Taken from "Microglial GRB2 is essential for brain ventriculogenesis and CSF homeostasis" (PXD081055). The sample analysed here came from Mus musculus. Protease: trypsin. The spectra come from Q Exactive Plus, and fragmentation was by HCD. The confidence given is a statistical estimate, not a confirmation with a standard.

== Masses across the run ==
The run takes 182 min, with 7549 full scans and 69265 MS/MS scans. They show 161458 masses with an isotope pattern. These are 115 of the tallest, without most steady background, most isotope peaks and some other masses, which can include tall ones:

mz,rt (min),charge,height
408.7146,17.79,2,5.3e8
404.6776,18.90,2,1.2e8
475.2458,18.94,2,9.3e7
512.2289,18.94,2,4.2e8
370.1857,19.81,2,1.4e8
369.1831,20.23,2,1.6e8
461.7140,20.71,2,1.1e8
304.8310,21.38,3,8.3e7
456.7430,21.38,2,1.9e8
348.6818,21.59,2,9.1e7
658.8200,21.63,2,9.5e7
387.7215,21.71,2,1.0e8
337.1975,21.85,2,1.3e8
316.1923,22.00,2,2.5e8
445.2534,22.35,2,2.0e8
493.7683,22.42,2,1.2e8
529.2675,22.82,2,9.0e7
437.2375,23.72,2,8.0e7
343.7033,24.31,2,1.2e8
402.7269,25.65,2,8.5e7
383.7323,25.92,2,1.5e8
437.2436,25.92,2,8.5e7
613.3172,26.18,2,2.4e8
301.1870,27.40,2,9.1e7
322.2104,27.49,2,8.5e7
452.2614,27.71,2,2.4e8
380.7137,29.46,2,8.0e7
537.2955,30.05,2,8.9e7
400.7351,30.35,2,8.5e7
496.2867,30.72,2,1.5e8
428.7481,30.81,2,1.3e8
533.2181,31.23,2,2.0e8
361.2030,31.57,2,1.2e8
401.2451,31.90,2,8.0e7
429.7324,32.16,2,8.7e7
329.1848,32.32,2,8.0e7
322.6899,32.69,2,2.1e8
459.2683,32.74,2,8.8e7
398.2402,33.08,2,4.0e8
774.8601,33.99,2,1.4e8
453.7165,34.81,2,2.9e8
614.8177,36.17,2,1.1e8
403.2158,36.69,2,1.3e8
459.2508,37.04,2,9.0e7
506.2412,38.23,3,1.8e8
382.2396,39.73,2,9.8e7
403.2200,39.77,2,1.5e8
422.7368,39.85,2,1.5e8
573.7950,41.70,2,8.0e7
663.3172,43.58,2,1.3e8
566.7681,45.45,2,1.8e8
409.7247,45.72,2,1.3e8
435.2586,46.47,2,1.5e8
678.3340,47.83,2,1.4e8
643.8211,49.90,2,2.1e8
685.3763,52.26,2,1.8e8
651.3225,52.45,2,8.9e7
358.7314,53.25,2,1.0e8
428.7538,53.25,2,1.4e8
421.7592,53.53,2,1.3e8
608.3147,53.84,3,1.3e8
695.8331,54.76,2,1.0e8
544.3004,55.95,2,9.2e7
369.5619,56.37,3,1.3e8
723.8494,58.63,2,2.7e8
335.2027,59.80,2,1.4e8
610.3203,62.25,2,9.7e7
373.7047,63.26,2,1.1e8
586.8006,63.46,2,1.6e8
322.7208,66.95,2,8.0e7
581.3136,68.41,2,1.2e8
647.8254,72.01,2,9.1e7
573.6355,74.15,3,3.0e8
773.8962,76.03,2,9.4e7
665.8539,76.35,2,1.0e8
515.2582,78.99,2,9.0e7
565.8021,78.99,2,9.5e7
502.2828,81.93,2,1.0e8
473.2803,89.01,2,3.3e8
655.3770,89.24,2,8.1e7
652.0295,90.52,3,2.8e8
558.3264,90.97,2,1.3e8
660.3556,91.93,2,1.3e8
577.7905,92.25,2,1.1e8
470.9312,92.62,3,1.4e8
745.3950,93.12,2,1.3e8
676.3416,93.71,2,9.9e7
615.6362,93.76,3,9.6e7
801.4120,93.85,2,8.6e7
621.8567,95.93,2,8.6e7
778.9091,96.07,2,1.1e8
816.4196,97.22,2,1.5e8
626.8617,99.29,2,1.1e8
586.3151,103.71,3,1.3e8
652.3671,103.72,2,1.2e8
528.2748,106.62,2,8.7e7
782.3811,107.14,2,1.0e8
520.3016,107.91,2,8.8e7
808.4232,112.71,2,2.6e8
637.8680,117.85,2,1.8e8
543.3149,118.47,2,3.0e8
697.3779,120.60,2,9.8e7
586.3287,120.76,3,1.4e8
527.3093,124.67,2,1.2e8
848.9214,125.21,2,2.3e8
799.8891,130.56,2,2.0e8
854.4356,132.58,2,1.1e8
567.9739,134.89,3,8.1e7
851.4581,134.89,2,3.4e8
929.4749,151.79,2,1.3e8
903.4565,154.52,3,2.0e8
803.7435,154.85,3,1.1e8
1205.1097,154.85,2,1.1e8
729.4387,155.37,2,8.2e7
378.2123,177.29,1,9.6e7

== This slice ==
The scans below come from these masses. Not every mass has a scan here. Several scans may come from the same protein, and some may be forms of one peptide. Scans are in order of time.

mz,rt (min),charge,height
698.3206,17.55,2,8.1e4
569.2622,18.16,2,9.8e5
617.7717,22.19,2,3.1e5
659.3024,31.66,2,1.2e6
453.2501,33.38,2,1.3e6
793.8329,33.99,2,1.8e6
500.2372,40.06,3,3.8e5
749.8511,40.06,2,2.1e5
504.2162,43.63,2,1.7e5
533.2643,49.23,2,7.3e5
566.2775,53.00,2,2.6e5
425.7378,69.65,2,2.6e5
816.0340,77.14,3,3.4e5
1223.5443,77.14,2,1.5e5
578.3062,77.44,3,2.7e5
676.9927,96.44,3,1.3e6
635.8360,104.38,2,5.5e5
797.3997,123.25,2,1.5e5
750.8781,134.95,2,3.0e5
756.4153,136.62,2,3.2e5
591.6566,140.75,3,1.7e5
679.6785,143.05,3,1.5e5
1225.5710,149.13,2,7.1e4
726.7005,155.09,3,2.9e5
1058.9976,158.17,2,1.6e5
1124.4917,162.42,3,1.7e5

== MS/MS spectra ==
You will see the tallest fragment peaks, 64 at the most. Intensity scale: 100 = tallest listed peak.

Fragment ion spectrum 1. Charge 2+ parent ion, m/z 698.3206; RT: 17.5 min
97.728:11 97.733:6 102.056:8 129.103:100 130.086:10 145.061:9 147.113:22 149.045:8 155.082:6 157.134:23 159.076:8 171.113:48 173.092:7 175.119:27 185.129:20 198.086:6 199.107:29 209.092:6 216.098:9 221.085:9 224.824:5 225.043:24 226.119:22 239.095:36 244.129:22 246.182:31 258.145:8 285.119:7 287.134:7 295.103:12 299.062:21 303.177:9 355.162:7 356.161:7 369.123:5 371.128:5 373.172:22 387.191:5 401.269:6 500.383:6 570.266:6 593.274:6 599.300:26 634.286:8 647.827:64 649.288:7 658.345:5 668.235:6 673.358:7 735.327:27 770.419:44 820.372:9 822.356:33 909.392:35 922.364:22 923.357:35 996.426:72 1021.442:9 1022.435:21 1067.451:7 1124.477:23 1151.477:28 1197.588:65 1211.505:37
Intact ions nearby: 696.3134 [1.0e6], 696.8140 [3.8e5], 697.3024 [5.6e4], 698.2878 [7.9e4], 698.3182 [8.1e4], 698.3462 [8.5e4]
Fragment ions:
E immonium: 102.056
a2: 157.134
y1: 175.119
b2: 185.129
internal-ASG-H2O: 198.086
internal-ASG: 216.098
internal-ASGA: 287.134
y2: 303.177
y6: 735.327
y7: 822.356
y8: 909.392
y9: 996.426
y10: 1067.451
y11: 1124.477
y12: 1211.505
Likeliest peptide: LASGASSSSSEEQR, 99%
From: Tau-tubulin kinase 1 (Ttbk1, Q6PCN3)

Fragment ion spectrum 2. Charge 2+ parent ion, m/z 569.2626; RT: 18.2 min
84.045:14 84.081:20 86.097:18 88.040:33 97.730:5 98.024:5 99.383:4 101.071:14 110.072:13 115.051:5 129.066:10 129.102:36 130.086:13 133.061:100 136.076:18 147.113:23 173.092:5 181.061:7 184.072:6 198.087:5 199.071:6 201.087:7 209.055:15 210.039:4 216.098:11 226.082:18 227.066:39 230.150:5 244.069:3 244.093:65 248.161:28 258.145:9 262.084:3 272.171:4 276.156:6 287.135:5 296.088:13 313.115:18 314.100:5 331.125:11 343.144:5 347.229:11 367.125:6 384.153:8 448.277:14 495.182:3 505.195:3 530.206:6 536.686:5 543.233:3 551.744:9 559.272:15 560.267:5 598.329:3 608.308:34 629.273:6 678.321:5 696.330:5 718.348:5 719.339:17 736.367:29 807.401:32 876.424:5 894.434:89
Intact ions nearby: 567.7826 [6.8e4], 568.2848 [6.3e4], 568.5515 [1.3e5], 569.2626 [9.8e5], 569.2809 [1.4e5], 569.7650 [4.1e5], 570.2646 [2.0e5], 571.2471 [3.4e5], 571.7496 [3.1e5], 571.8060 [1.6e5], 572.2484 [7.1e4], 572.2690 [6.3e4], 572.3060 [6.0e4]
Fragment ions:
Q-NH3 immonium: 84.045
K-NH3 immonium: 84.081
a1: 88.040
Q immonium: 101.071
y1-H2O: 129.102
y1-NH3: 130.086
y1: 147.113
a2: 216.098
b2-H2O: 226.082
b2-NH3: 227.066
y2-H2O: 230.150
b2: 244.093
y2: 248.161
internal-C(cam)T: 262.084
internal-QSA: 287.135
b3-H2O: 313.115
b3-NH3: 314.100
b3: 331.125
y3: 347.229
b4-H2O: 384.153
y4: 448.277
y5: 608.308
y6-NH3: 719.339
y6: 736.367
y7: 807.401
y8-H2O: 876.424
y8: 894.434
Likeliest peptide: DQSAQC(cam)TVTK, 99%
From: E3 ubiquitin-protein ligase HUWE1 (Huwe1, Q7TMY8)

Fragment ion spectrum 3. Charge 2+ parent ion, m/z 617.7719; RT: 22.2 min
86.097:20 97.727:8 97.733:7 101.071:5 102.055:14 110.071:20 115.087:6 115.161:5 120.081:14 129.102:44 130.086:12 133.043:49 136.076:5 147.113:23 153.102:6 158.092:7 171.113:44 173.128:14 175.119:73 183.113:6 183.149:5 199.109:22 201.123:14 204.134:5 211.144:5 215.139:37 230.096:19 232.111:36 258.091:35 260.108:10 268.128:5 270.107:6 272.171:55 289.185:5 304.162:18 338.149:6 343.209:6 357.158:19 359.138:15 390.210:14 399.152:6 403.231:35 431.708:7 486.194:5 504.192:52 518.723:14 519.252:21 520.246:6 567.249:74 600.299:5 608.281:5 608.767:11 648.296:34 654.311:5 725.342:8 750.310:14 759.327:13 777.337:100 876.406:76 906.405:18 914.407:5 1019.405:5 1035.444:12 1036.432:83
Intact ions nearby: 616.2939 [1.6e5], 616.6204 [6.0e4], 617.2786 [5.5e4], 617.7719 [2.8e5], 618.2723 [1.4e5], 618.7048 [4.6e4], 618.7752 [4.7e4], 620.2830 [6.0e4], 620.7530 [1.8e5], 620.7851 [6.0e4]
Fragment ions:
Q immonium: 101.071
E immonium: 102.055
C(cam) immonium: 133.043
y1-NH3: 158.092
a2: 171.113
y1: 175.119
b2: 199.109
internal-PC(cam)-CO: 230.096
internal-C(cam)V-CO: 232.111
internal-PC(cam): 258.091
internal-C(cam)V: 260.108
internal-PC(cam)V: 357.158
b3: 359.138
y3: 390.210
y8++: 518.723
y4: 519.252
y9++: 567.249
prec-H2O++: 608.767
y5: 648.296
y6-H2O: 759.327
y6: 777.337
y7: 876.406
y8-NH3: 1019.405
y8: 1036.432
Likeliest peptide: TPC(cam)VEEEQSR, 99%
From: Tau-tubulin kinase 1 (Ttbk1, Q6PCN3)

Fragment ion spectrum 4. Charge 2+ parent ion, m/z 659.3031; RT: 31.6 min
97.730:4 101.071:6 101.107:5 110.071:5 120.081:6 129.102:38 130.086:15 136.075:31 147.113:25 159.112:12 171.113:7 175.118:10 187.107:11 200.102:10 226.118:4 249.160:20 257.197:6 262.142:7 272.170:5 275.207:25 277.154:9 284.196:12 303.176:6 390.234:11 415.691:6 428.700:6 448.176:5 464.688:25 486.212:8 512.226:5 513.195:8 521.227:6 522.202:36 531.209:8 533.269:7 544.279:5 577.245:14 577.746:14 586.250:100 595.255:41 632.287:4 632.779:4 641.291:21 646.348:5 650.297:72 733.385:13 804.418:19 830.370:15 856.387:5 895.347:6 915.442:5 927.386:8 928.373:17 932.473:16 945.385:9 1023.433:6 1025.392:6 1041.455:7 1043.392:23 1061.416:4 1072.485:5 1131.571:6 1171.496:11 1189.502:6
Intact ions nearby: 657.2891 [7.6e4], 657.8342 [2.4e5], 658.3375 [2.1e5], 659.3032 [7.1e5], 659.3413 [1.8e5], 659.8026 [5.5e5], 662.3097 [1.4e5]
Fragment ions:
K immonium: 101.107
y1-H2O: 129.102
y1-NH3: 130.086
Y immonium: 136.075
y1: 147.113
internal-VA: 171.113
internal-AAG: 200.102
a2: 249.160
y2-H2O: 257.197
y2: 275.207
b2: 277.154
y3: 390.234
y10-H2O++: 512.226
y10++: 521.227
y5-H2O: 544.279
b11-H2O++: 577.245
b11-H2O++ iso1: 577.746
b11++: 586.250
prec-H2O++: 650.297
b9: 928.373
y10-H2O: 1023.433
b10-H2O: 1025.392
y10: 1041.455
b10: 1043.392
b11: 1171.496
Likeliest peptide: YLAEVAAGDDKK and a calcium ion in place of two protons (+37.947 Da), position not fixed by the fragments, 25%
From: 14-3-3 protein zeta/delta (Ywhaz, P63101), if the peptide is right

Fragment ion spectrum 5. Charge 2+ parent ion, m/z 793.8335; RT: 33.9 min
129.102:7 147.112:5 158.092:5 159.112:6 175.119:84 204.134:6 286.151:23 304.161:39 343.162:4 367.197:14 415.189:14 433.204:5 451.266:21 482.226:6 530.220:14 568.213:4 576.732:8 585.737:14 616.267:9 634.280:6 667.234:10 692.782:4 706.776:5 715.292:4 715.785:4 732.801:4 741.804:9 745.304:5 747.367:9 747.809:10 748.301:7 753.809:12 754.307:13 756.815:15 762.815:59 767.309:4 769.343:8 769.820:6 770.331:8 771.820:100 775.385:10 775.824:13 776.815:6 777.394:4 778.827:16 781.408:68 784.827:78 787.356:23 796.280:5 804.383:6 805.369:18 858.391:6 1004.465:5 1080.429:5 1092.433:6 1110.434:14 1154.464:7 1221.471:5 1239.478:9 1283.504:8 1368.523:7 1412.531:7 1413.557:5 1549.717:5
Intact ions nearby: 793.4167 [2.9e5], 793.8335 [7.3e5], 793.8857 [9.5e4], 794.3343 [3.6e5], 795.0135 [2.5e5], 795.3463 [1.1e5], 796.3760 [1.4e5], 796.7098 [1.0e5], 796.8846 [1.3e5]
Fragment ions:
y1-NH3: 158.092
a2: 159.112
y1: 175.119
y2-H2O: 286.151
y2: 304.161
y3-H2O: 415.189
y3: 433.204
y4-NH3: 530.220
y5-H2O: 616.267
y5: 634.280
y13-NH3++: 741.804
y6: 747.367
prec-H2O++: 784.827
y7-H2O: 858.391
y9: 1004.465
b11: 1154.464
b12: 1283.504
Likeliest peptide: SVTEQGAELSNEER, carrying a calcium ion in place of two protons (+37.947 Da) at an undetermined site, 40%
From: 14-3-3 protein zeta/delta (Ywhaz, P63101), if the peptide is right

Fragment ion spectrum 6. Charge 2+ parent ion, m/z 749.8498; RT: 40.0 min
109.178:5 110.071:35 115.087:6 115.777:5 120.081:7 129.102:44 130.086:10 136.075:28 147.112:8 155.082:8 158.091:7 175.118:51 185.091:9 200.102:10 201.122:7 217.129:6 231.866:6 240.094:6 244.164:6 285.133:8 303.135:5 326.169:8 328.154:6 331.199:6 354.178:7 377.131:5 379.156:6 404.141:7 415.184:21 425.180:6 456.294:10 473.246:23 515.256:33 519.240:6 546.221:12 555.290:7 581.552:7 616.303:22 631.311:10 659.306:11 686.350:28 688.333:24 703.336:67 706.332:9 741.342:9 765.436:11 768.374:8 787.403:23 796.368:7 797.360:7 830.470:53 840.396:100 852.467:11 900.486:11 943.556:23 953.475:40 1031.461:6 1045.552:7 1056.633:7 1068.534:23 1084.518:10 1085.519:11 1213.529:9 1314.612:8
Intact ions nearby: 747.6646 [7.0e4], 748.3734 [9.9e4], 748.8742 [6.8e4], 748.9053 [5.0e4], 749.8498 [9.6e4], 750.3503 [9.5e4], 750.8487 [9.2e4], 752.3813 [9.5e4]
Fragment ions:
H immonium: 110.071
y1-NH3: 158.091
y1: 175.118
b2: 185.091
b4: 415.184
y5: 515.256
b5: 546.221
y6: 616.303
a6: 631.311
b6: 659.306
y7: 703.336
y13++: 706.332
prec-NH3++: 741.342
a7: 768.374
b7: 796.368
y8: 840.396
y9: 953.475
y10: 1084.518
y10 iso1: 1085.519
y12: 1314.612
Likeliest peptide: SPTEMLHSTPAGDR, 99%
From: Transmembrane protein 41B (Tmem41b, Q8K1A5)

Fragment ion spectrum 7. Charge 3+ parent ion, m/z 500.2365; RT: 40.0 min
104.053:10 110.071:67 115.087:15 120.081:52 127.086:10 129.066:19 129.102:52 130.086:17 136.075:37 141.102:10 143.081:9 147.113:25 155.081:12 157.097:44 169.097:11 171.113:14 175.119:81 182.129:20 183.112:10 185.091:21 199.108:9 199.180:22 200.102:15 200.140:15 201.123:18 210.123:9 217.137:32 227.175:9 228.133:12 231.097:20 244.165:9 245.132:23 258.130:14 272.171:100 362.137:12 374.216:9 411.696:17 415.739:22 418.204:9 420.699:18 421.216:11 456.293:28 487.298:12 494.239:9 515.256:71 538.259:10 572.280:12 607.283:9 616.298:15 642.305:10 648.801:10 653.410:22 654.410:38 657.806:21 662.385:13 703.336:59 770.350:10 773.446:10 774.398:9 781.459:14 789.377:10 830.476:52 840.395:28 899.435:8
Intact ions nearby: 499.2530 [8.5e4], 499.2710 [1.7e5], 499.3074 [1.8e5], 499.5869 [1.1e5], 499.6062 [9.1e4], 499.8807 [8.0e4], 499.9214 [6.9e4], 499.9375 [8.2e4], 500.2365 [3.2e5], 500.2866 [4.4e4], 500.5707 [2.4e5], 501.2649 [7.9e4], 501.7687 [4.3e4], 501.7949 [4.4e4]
The same neutral mass as scan 6, at another charge and at about the same time. The peaks in common include scan 6's b2, y1, y5, y6, y7 and y8.
Fragment ions:
M immonium: 104.053
H immonium: 110.071
a2: 157.097
y1: 175.119
b2: 185.091
y5++: 258.130
internal-TEM: 362.137
y8-H2O++: 411.696
y4: 418.204
y8++: 420.699
prec-H2O+++: 494.239
y5: 515.256
y11++: 607.283
y6: 616.298
y12-H2O++: 648.801
y12++: 657.806
y7: 703.336
y8: 840.395
Likeliest peptide: SPTEMLHSTPAGDR, 99%
From: Transmembrane protein 41B (Tmem41b, Q8K1A5)

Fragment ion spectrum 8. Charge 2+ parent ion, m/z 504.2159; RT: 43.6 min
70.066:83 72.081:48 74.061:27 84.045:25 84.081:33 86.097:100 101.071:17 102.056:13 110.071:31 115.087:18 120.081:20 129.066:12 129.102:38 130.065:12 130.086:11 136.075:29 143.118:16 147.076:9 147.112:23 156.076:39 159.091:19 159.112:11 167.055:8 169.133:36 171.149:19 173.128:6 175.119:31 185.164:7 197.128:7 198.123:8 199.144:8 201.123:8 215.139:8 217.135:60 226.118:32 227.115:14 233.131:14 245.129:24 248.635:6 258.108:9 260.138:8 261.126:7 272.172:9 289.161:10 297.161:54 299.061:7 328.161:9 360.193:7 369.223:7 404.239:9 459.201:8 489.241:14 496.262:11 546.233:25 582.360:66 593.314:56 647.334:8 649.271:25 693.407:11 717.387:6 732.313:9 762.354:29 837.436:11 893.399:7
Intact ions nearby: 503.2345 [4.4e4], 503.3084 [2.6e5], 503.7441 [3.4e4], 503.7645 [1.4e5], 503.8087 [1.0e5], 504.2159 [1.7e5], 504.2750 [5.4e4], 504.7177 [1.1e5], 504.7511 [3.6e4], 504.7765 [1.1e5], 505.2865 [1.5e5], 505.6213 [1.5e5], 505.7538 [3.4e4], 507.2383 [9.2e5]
Fragment ions:
T immonium: 74.061
H immonium: 110.071
a2: 147.076
y1: 156.076
W immonium: 159.091
y2: 227.115
b3-H2O: 258.108
y3: 328.161
y4: 459.201
y5: 546.233
y6: 732.313
Likeliest peptide: SSTWSMTAH, 90%
From: Neogenin (Neo1, P97798) (or a close relative)

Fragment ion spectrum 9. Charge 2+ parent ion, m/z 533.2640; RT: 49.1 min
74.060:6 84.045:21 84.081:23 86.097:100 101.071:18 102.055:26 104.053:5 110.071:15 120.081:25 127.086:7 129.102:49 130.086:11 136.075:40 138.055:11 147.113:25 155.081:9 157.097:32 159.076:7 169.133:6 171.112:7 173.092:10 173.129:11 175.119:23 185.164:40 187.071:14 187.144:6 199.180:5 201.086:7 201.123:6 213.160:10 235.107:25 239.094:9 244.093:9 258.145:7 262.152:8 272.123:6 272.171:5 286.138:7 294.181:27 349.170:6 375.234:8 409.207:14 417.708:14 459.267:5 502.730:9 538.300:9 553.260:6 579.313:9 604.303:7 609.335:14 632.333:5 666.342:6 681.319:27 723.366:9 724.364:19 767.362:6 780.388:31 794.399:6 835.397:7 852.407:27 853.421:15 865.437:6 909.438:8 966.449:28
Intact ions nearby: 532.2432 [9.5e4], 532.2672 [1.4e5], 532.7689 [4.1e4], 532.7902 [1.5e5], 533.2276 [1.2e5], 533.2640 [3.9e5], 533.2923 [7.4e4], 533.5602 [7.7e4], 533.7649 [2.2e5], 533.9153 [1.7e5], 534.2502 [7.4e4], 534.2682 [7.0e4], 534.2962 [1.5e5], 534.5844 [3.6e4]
Fragment ions:
E-H2O immonium: 84.045
K-NH3 immonium: 84.081
L/I immonium: 86.097
E immonium: 102.055
F immonium: 120.081
a2: 129.102
y1-NH3: 130.086
y1: 147.113
b2: 157.097
internal-GEG: 244.093
a3: 258.145
b3: 286.138
y2: 294.181
y3: 409.207
y5: 579.313
y6: 666.342
y7: 723.366
y8: 780.388
y9: 909.438
y10: 966.449
Likeliest peptide: VGEGGSGIDFK, 99%
From: E3 ubiquitin-protein ligase HUWE1 (Huwe1, Q7TMY8)

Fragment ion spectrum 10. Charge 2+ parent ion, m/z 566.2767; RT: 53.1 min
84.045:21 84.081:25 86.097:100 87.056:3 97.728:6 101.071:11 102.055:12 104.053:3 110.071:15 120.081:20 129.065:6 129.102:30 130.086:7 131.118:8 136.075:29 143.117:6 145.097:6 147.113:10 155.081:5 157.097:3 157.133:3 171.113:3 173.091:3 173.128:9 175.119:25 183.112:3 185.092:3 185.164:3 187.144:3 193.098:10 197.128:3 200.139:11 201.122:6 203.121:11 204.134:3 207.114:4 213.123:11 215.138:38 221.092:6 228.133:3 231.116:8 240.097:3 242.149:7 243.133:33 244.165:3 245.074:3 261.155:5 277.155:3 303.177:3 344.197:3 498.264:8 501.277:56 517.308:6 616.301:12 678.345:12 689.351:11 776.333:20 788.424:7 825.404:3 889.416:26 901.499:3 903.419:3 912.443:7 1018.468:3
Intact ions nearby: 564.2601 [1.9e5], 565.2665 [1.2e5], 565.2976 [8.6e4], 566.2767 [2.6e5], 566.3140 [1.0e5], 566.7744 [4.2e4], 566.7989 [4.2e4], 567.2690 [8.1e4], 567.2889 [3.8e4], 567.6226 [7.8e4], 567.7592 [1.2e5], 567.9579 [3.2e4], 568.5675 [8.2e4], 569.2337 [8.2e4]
Fragment ions:
E-H2O immonium: 84.045
L/I immonium: 86.097
Q immonium: 101.071
E immonium: 102.055
y1: 175.119
a2: 215.138
b2: 243.133
y2: 303.177
y4: 501.277
y5: 616.301
y6: 776.333
y7: 889.416
y8: 1018.468
Likeliest peptide: LELC(cam)DPTQR, 99%
From: Solute carrier family 22 member 17 (Slc22a17, Q9D9E0)

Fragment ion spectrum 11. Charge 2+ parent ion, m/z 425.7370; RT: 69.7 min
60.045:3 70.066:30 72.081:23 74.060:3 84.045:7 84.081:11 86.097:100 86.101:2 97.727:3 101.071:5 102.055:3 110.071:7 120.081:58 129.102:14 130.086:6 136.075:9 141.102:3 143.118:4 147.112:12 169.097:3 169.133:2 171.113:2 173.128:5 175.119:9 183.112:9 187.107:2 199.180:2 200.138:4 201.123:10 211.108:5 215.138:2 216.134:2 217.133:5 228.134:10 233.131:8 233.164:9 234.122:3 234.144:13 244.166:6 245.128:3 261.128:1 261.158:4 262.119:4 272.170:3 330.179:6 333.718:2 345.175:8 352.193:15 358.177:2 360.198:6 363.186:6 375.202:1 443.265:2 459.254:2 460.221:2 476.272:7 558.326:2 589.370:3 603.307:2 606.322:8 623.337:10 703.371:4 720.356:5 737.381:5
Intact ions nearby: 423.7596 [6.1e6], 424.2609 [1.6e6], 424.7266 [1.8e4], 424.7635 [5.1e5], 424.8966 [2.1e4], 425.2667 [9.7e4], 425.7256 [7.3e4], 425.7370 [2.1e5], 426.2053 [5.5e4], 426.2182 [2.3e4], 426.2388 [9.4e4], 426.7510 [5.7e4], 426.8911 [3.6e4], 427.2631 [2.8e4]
Fragment ions:
S immonium: 60.045
E-H2O immonium: 84.045
K-NH3 immonium: 84.081
L/I immonium: 86.097
E immonium: 102.055
F immonium: 120.081
y1-H2O: 129.102
y1-NH3: 130.086
y1: 147.112
a2: 200.138
b2-NH3: 211.108
y2-H2O: 216.134
b2: 228.134
internal-FL-CO: 233.164
internal-NF-CO: 234.122
y2: 234.144
internal-FL: 261.158
internal-NF: 262.119
y3-H2O: 345.175
b3-NH3: 358.177
y3: 363.186
b3: 375.202
y4: 476.272
y5: 623.337
y6-NH3: 720.356
y6: 737.381
Likeliest peptide: LNFLESK, 99%
From: AMP deaminase 3 (Ampd3, O08739)

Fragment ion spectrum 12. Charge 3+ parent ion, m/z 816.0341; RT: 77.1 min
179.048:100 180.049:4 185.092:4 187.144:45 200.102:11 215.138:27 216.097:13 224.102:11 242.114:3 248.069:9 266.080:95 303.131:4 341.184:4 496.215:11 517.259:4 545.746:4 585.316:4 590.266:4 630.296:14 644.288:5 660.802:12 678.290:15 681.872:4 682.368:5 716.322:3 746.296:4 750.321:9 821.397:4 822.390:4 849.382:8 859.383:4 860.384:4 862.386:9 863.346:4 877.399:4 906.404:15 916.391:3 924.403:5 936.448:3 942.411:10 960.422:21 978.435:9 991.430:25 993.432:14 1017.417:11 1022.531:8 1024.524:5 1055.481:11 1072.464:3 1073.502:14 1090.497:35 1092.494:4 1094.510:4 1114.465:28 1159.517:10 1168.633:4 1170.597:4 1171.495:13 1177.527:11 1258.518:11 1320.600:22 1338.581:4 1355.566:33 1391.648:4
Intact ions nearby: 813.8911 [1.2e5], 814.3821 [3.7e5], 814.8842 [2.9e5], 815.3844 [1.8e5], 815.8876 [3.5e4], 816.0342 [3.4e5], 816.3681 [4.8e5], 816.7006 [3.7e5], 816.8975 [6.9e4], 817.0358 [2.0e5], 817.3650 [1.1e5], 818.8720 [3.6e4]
Fragment ions:
y1: 179.048
y1 iso1: 180.049
internal-PS: 185.092
a2: 187.144
b2: 215.138
internal-SQ: 216.097
internal-PSG-H2O: 224.102
internal-PSG: 242.114
y2-H2O: 248.069
y2: 266.080
internal-SQS: 303.131
b5: 517.259
y13++: 678.290
b9-H2O: 859.383
y7: 863.346
b9: 877.399
b10-H2O: 960.422
b10: 978.435
y9: 1017.417
b11-H2O: 1073.502
y10: 1114.465
y11: 1171.495
y12: 1258.518
y13: 1355.566
Likeliest peptide: TLSQSSESGTLPSGPPGHTMEVSC(cam), 99%
From: Protein NDRG2 (Ndrg2, Q9QYG0)

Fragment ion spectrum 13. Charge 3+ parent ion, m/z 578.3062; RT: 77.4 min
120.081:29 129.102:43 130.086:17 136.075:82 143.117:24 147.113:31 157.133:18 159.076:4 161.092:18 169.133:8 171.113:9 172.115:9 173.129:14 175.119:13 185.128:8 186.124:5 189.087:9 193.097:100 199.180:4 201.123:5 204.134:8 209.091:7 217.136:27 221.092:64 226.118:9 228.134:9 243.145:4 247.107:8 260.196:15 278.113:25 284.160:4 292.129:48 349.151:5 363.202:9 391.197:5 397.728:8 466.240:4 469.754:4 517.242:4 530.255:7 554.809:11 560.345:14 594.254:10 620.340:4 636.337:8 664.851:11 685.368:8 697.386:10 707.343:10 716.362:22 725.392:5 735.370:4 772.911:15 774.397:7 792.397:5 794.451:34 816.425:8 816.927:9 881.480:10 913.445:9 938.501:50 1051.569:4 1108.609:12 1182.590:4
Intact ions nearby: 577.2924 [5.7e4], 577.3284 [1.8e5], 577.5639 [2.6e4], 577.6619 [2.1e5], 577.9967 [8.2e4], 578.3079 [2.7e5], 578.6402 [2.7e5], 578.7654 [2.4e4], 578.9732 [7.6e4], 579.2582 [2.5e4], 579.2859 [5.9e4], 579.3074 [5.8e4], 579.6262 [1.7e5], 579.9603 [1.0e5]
Fragment ions:
y1-H2O: 129.102
y1-NH3: 130.086
Y immonium: 136.075
internal-IG-CO: 143.117
y1: 147.113
internal-AI-CO: 157.133
internal-IG: 171.113
internal-AI: 185.128
a2: 193.097
b2: 221.092
internal-GIG: 228.134
y2: 260.196
internal-GYG: 278.113
b3: 292.129
internal-IGYG: 391.197
y7++: 397.728
y9++: 469.754
y11++: 554.809
y5: 560.345
y12++: 636.337
y13++: 664.851
y7: 794.451
y8: 881.480
y9: 938.501
y11: 1108.609
Likeliest peptide: GYAIGYGIGSPHAQTIK, 99%
From: Neogenin (Neo1, P97798)

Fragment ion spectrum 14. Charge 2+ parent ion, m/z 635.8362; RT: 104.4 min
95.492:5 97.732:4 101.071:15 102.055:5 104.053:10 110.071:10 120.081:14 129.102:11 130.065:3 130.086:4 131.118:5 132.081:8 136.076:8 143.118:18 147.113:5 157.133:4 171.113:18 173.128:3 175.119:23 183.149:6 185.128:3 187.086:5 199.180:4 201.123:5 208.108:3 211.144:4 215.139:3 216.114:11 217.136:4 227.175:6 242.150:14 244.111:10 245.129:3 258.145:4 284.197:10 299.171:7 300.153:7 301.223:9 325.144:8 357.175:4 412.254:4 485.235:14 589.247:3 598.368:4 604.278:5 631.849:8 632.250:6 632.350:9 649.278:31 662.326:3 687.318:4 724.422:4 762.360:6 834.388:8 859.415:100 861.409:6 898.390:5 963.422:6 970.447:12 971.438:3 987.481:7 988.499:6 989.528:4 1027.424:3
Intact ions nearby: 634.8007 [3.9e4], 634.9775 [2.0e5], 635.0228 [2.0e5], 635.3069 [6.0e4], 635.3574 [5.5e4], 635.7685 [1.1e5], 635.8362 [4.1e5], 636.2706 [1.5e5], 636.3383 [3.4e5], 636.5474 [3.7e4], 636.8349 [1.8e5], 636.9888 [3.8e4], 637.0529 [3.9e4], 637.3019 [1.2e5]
Fragment ions:
Q immonium: 101.071
M immonium: 104.053
a2: 143.118
b2: 171.113
y1: 175.119
internal-PI-CO: 183.149
internal-PI: 211.144
internal-IQ: 242.150
b3: 284.197
internal-GIQ: 299.171
y5++: 325.144
b4: 412.254
y8-H2O++: 485.235
y5-NH3: 632.250
y5: 649.278
y6: 762.360
y7: 859.415
y8-NH3: 970.447
y8: 987.481
Likeliest peptide: LGIQPIPMMDR, 99%
From: cAMP and cAMP-inhibited cGMP 3',5'-cyclic phosphodiesterase 10A (Pde10a, Q8CA95)

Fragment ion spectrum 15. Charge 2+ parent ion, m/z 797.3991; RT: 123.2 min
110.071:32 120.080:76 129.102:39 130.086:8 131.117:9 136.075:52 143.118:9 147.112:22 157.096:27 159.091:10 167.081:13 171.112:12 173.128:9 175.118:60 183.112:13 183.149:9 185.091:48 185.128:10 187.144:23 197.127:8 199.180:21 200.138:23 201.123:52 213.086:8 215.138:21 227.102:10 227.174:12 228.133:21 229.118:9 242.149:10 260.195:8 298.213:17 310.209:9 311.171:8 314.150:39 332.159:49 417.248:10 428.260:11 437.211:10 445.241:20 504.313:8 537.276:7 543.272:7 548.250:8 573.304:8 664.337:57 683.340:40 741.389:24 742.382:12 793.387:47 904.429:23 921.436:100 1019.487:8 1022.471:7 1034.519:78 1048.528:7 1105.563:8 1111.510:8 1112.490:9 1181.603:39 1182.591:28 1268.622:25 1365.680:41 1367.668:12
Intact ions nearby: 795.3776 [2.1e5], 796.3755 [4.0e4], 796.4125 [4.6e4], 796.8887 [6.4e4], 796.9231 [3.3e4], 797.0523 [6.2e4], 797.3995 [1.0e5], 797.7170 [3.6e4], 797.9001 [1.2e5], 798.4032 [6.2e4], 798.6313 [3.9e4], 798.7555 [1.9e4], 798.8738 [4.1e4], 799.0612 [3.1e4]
Fragment ions:
F immonium: 120.080
internal-AV-CO: 143.118
internal-PS-CO: 157.096
internal-PS-H2O: 167.081
internal-AV: 171.112
y1: 175.118
internal-PS: 185.091
internal-VP: 197.127
a2: 201.123
internal-GAV: 228.133
b2: 229.118
internal-LQ: 242.149
internal-PSF-H2O: 314.150
internal-PSF: 332.159
y3: 437.211
internal-PSFL: 445.241
internal-PSFLQ: 573.304
y6: 664.337
y12++: 683.340
y7: 793.387
y8-NH3: 904.429
y8: 921.436
y9: 1034.519
y10: 1181.603
y11: 1268.622
y12: 1365.680
Likeliest peptide: EVPSFLQEGAVFDR, 99%
From: 1-phosphatidylinositol 4,5-bisphosphate phosphodiesterase (Plcb4, Q91UZ1)

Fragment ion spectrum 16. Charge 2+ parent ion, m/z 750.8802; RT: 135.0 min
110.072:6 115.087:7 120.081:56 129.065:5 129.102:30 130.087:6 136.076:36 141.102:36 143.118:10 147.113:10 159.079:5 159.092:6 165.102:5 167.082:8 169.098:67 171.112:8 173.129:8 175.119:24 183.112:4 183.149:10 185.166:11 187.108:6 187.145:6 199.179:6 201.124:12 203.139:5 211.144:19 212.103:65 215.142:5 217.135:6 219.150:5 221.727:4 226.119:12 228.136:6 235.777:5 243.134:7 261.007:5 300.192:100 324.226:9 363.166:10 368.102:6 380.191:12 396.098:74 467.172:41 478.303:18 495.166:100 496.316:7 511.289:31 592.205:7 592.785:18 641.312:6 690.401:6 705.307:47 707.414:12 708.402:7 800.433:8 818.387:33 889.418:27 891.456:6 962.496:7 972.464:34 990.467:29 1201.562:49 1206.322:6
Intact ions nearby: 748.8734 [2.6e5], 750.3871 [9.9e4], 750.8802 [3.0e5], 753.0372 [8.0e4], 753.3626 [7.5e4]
Fragment ions:
H immonium: 110.072
internal-PA-CO: 141.102
internal-PA: 169.098
internal-PL-CO: 183.149
y2: 203.139
internal-PL: 211.144
internal-PN: 212.103
y3: 300.192
internal-PLL: 324.226
a3: 368.102
internal-PNPA: 380.191
b3: 396.098
a4: 467.172
b4: 495.166
internal-PLLAT: 496.316
y5: 511.289
b6: 705.307
b7: 818.387
b8: 889.418
b9-H2O: 972.464
b9: 990.467
b11: 1201.562
Likeliest peptide: C(pyrocam)DHVPLLATPNPAL, 70%
From: Solute carrier family 22 member 17 (Slc22a17, Q9D9E0), if the peptide is right

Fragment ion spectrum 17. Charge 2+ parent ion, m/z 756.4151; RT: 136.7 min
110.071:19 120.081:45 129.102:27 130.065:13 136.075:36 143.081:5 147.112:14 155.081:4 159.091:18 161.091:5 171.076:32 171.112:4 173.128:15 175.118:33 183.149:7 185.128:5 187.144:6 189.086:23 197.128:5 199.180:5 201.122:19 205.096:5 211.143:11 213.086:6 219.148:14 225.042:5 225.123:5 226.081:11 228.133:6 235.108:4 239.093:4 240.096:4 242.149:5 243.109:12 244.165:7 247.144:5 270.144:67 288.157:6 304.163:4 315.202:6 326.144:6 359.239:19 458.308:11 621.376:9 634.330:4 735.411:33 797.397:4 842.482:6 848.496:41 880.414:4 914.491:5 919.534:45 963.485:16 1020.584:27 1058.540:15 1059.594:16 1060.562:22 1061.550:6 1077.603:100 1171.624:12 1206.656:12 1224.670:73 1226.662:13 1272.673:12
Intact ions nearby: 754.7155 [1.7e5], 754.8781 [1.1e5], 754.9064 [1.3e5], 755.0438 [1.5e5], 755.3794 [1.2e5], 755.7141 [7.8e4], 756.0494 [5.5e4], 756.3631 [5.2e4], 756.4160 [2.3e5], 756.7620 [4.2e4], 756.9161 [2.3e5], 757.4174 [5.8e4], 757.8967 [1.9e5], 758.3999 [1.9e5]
Fragment ions:
F immonium: 120.081
Y immonium: 136.075
a2: 161.091
b2-H2O: 171.076
internal-VA: 171.112
internal-TV-CO: 173.128
y1: 175.118
internal-AL: 185.128
b2: 189.086
internal-TV: 201.122
internal-FG: 205.096
internal-VF-CO: 219.148
internal-LN: 228.133
internal-VF: 247.144
b3-H2O: 270.144
b3: 288.157
internal-VFG: 304.163
y3: 359.239
y4: 458.308
y5: 621.376
y6: 735.411
y7: 848.496
y8: 919.534
y9: 1020.584
y10-H2O: 1059.594
y10: 1077.603
y11-H2O: 1206.656
y11: 1224.670
Likeliest peptide: STVFGTALNYVALR, 99%
From: Lanosterol synthase (Lss, Q8BLN5)

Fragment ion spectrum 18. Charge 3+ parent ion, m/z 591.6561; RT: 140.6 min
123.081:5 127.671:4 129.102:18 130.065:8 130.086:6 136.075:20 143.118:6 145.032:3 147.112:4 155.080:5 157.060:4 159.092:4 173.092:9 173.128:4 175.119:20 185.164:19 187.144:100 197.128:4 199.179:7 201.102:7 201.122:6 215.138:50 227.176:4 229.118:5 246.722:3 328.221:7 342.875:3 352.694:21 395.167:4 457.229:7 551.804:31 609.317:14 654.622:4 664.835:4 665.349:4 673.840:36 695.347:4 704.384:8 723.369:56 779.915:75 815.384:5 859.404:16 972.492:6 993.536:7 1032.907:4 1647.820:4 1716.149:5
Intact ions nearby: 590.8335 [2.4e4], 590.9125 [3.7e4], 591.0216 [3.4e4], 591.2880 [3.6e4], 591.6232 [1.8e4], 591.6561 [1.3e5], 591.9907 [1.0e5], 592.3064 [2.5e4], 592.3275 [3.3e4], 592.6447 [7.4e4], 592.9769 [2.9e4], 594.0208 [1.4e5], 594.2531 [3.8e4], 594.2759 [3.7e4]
Fragment ions:
y1: 175.119
a2: 187.144
b2-H2O: 197.128
internal-LL-CO: 199.179
internal-VE-CO: 201.122
b2: 215.138
internal-LL: 227.176
internal-VE: 229.118
b3: 328.221
y5++: 352.694
internal-LVED: 457.229
y9++: 551.804
y10++: 609.317
y11-H2O++: 664.835
y11++: 673.840
y5: 704.384
y12++: 723.369
y13++: 779.915
y7-NH3: 859.404
y8-NH3: 972.492
Likeliest peptide: TLLVEDILGDERFPR, 99%
From: cAMP and cAMP-inhibited cGMP 3',5'-cyclic phosphodiesterase 10A (Pde10a, Q8CA95)

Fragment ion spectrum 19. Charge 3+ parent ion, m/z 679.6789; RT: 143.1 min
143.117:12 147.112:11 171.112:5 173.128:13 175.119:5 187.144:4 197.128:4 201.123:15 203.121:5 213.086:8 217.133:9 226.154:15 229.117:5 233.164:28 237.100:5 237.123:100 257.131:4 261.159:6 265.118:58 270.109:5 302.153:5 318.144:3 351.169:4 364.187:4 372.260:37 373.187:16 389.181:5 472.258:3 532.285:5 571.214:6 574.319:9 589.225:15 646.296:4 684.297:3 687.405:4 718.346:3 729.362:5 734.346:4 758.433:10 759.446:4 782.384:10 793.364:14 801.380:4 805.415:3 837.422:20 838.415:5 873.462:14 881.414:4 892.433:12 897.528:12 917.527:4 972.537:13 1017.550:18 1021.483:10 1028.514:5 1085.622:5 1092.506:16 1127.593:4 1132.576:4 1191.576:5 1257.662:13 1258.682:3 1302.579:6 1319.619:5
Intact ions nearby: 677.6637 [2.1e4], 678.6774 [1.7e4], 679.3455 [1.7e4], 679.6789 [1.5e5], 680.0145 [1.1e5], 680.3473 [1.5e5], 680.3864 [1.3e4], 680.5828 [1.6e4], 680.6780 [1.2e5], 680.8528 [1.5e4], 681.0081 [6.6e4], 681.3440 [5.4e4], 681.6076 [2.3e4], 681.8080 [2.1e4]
Fragment ions:
y1: 147.112
internal-LS-CO: 173.128
internal-VP: 197.128
internal-LS: 201.123
internal-PD: 213.086
internal-PK: 226.154
internal-DI: 229.117
a2: 237.123
b2: 265.118
internal-PDG: 270.109
b3: 364.187
y3: 372.260
y5: 574.319
internal-PDGFGD: 589.225
y6: 687.405
y7: 758.433
y16++: 837.422
y8: 873.462
y9: 972.537
y10: 1085.622
y12: 1257.662
Likeliest peptide: TYVPDGFGDIVDALSDPKK, 99%
From: 1-phosphatidylinositol 4,5-bisphosphate phosphodiesterase (Plcb4, Q91UZ1)

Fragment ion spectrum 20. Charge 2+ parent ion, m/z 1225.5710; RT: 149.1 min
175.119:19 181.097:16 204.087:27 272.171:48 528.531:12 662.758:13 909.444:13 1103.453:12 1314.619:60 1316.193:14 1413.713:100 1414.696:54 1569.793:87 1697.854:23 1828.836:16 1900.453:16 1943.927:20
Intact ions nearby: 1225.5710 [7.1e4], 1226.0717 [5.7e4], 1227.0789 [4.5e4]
Fragment ions:
y1: 175.119
y7: 909.444
y11: 1413.713
y13: 1569.793
y14: 1697.854
Likeliest peptide: YQDTNMQGVVYELNSYIEQR, 90%
From: cAMP and cAMP-inhibited cGMP 3',5'-cyclic phosphodiesterase 10A (Pde10a, Q8CA95)

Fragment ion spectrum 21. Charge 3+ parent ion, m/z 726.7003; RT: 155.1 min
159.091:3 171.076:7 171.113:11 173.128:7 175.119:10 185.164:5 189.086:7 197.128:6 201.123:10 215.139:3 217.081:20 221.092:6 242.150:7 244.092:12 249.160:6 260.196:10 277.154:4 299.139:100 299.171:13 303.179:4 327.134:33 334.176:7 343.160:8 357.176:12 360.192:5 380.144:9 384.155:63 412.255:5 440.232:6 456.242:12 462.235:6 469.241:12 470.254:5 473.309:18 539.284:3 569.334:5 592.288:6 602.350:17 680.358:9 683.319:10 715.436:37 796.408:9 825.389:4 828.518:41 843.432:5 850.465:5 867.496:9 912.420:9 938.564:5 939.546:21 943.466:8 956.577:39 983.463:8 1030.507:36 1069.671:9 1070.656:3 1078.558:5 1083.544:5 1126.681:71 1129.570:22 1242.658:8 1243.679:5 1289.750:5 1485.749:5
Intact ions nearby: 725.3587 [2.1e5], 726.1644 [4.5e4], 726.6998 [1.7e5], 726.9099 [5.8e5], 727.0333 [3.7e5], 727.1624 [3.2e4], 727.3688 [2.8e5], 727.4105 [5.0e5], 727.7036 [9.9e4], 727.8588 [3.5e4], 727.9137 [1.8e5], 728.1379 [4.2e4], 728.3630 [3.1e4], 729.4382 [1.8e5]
Fragment ions:
y1: 175.119
a2: 189.086
b2: 217.081
y2: 303.179
b3: 380.144
y3: 440.232
y5: 683.319
y6: 796.408
y14++: 843.432
y7: 943.466
y8: 1030.507
y9: 1129.570
y10: 1242.658
y12: 1485.749
Likeliest peptide: TDYLTVDQLVSFLNEHQR, 99%
From: 1-phosphatidylinositol 4,5-bisphosphate phosphodiesterase (Plcb4, Q91UZ1)
Probable second peptide in the scan: YYGLQILENVIK, charge 2, m/z 726.91; its peaks: y2 260.196, b2 327.134, b3 384.155, y4 473.309, y5 602.350, y6 715.436, y7 828.518, y8 956.577, y10 1126.681, y11 1289.750

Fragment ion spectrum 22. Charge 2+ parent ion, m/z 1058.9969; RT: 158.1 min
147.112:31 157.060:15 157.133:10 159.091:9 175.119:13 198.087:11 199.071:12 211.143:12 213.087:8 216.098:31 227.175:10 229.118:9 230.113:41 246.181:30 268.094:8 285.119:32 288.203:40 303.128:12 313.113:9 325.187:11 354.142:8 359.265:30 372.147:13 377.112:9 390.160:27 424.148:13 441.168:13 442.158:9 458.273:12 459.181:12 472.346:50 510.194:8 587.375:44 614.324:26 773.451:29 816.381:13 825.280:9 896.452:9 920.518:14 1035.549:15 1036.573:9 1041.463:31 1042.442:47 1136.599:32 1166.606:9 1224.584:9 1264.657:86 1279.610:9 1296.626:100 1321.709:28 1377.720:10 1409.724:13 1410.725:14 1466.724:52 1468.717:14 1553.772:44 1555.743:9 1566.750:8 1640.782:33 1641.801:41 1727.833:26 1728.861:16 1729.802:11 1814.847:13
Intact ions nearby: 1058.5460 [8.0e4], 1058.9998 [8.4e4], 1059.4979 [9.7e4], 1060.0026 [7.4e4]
Fragment ions:
y1: 147.112
b2-H2O: 157.060
W immonium: 159.091
internal-SQ-H2O: 198.087
internal-SQ: 216.098
internal-LL: 227.175
internal-DL: 229.118
y2: 246.181
b3-H2O: 285.119
b3: 303.128
y3: 359.265
b4-H2O: 372.147
internal-C(cam)TD: 377.112
b4: 390.160
b5-H2O: 459.181
y4: 472.346
y5: 587.375
y6: 773.451
y7: 920.518
y8: 1035.549
y9: 1136.599
y10-NH3: 1279.610
y10: 1296.626
y11: 1409.724
y11 iso1: 1410.725
y12: 1466.724
y13: 1553.772
y14: 1640.782
y15: 1727.833
y16: 1814.847
Likeliest peptide: SSQSSSSGIC(cam)TDFWDLLVK, 99%
From: E3 ubiquitin-protein ligase HUWE1 (Huwe1, Q7TMY8)

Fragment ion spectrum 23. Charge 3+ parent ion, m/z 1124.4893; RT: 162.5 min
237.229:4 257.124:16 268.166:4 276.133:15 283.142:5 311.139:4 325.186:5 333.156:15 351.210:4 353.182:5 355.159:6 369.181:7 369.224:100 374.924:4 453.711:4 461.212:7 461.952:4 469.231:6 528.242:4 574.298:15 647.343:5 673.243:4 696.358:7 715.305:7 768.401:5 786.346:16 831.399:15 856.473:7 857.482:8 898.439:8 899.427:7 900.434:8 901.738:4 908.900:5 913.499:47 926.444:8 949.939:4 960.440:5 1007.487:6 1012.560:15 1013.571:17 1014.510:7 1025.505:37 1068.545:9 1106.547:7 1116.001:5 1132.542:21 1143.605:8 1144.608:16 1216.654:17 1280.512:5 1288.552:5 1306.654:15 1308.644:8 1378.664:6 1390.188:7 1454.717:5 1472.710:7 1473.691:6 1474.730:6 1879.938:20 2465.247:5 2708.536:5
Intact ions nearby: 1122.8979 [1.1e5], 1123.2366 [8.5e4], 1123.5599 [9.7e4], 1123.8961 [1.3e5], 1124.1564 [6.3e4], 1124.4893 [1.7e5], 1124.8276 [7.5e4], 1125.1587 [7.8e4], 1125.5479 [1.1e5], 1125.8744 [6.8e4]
Fragment ions: no assignments
Likeliest peptide: unassigned

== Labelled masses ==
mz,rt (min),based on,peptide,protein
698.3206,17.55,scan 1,LASGASSSSSEEQR,Ttbk1
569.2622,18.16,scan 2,DQSAQC(cam)TVTK,Huwe1
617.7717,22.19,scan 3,TPC(cam)VEEEQSR,Ttbk1
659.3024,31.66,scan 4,YLAEVAAGDDKK with a calcium ion in place of two protons (+37.947 Da) (unlocalised) (only a guess),"Ywhaz, if the peptide is right"
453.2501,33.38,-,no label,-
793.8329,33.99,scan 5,SVTEQGAELSNEER with a calcium ion in place of two protons (+37.947 Da) (unlocalised) (only a guess),"Ywhaz, if the peptide is right"
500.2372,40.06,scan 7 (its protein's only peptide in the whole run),SPTEMLHSTPAGDR,Tmem41b (rests on one peptide)
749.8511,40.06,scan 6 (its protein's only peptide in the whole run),SPTEMLHSTPAGDR,Tmem41b (rests on one peptide)
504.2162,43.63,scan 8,SSTWSMTAH,Neo1 (or a close relative)
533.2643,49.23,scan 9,VGEGGSGIDFK,Huwe1
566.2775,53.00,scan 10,LELC(cam)DPTQR,Slc22a17
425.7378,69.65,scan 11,LNFLESK,Ampd3
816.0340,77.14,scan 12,TLSQSSESGTLPSGPPGHTMEVSC(cam),Ndrg2
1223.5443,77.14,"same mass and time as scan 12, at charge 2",TLSQSSESGTLPSGPPGHTMEVSC(cam),Ndrg2
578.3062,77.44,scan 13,GYAIGYGIGSPHAQTIK,Neo1
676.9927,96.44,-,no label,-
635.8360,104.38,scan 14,LGIQPIPMMDR,Pde10a
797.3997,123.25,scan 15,EVPSFLQEGAVFDR,Plcb4
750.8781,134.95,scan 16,C(pyrocam)DHVPLLATPNPAL (uncertain),"Slc22a17, if the peptide is right"
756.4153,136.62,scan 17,STVFGTALNYVALR,Lss
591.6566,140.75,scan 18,TLLVEDILGDERFPR,Pde10a
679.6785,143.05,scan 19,TYVPDGFGDIVDALSDPKK,Plcb4
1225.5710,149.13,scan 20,YQDTNMQGVVYELNSYIEQR,Pde10a
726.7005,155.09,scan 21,TDYLTVDQLVSFLNEHQR,Plcb4
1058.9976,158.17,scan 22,SSQSSSSGIC(cam)TDFWDLLVK,Huwe1
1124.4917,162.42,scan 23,no label,-

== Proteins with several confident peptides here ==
- Scans 1 and 3: 2 peptides of Tau-tubulin kinase 1 (Ttbk1, Q6PCN3). These scans cover residues 417-426 and 1098-1111 of its 1308 residues.
- Scans 2, 9 and 22: 3 peptides of E3 ubiquitin-protein ligase HUWE1 (Huwe1, Q7TMY8). These scans cover residues 2716-2725, 3377-3395 and 3561-3571 of its 4377 residues.
- Scans 8 and 13: 2 peptides of Neogenin (Neo1, P97798). These scans cover residues 801-817 and 969-977 of its 1492 residues. 1 of the peptides could also come from a close relative.
- Scans 14, 18 and 20: 3 peptides of cAMP and cAMP-inhibited cGMP 3',5'-cyclic phosphodiesterase 10A (Pde10a, Q8CA95). These scans cover residues 70-89, 165-179 and 700-710 of its 790 residues.
- Scans 15, 19 and 21: 3 peptides of 1-phosphatidylinositol 4,5-bisphosphate phosphodiesterase (Plcb4, Q91UZ1). These scans cover residues 12-25, 234-251 and 822-840 of its 1175 residues.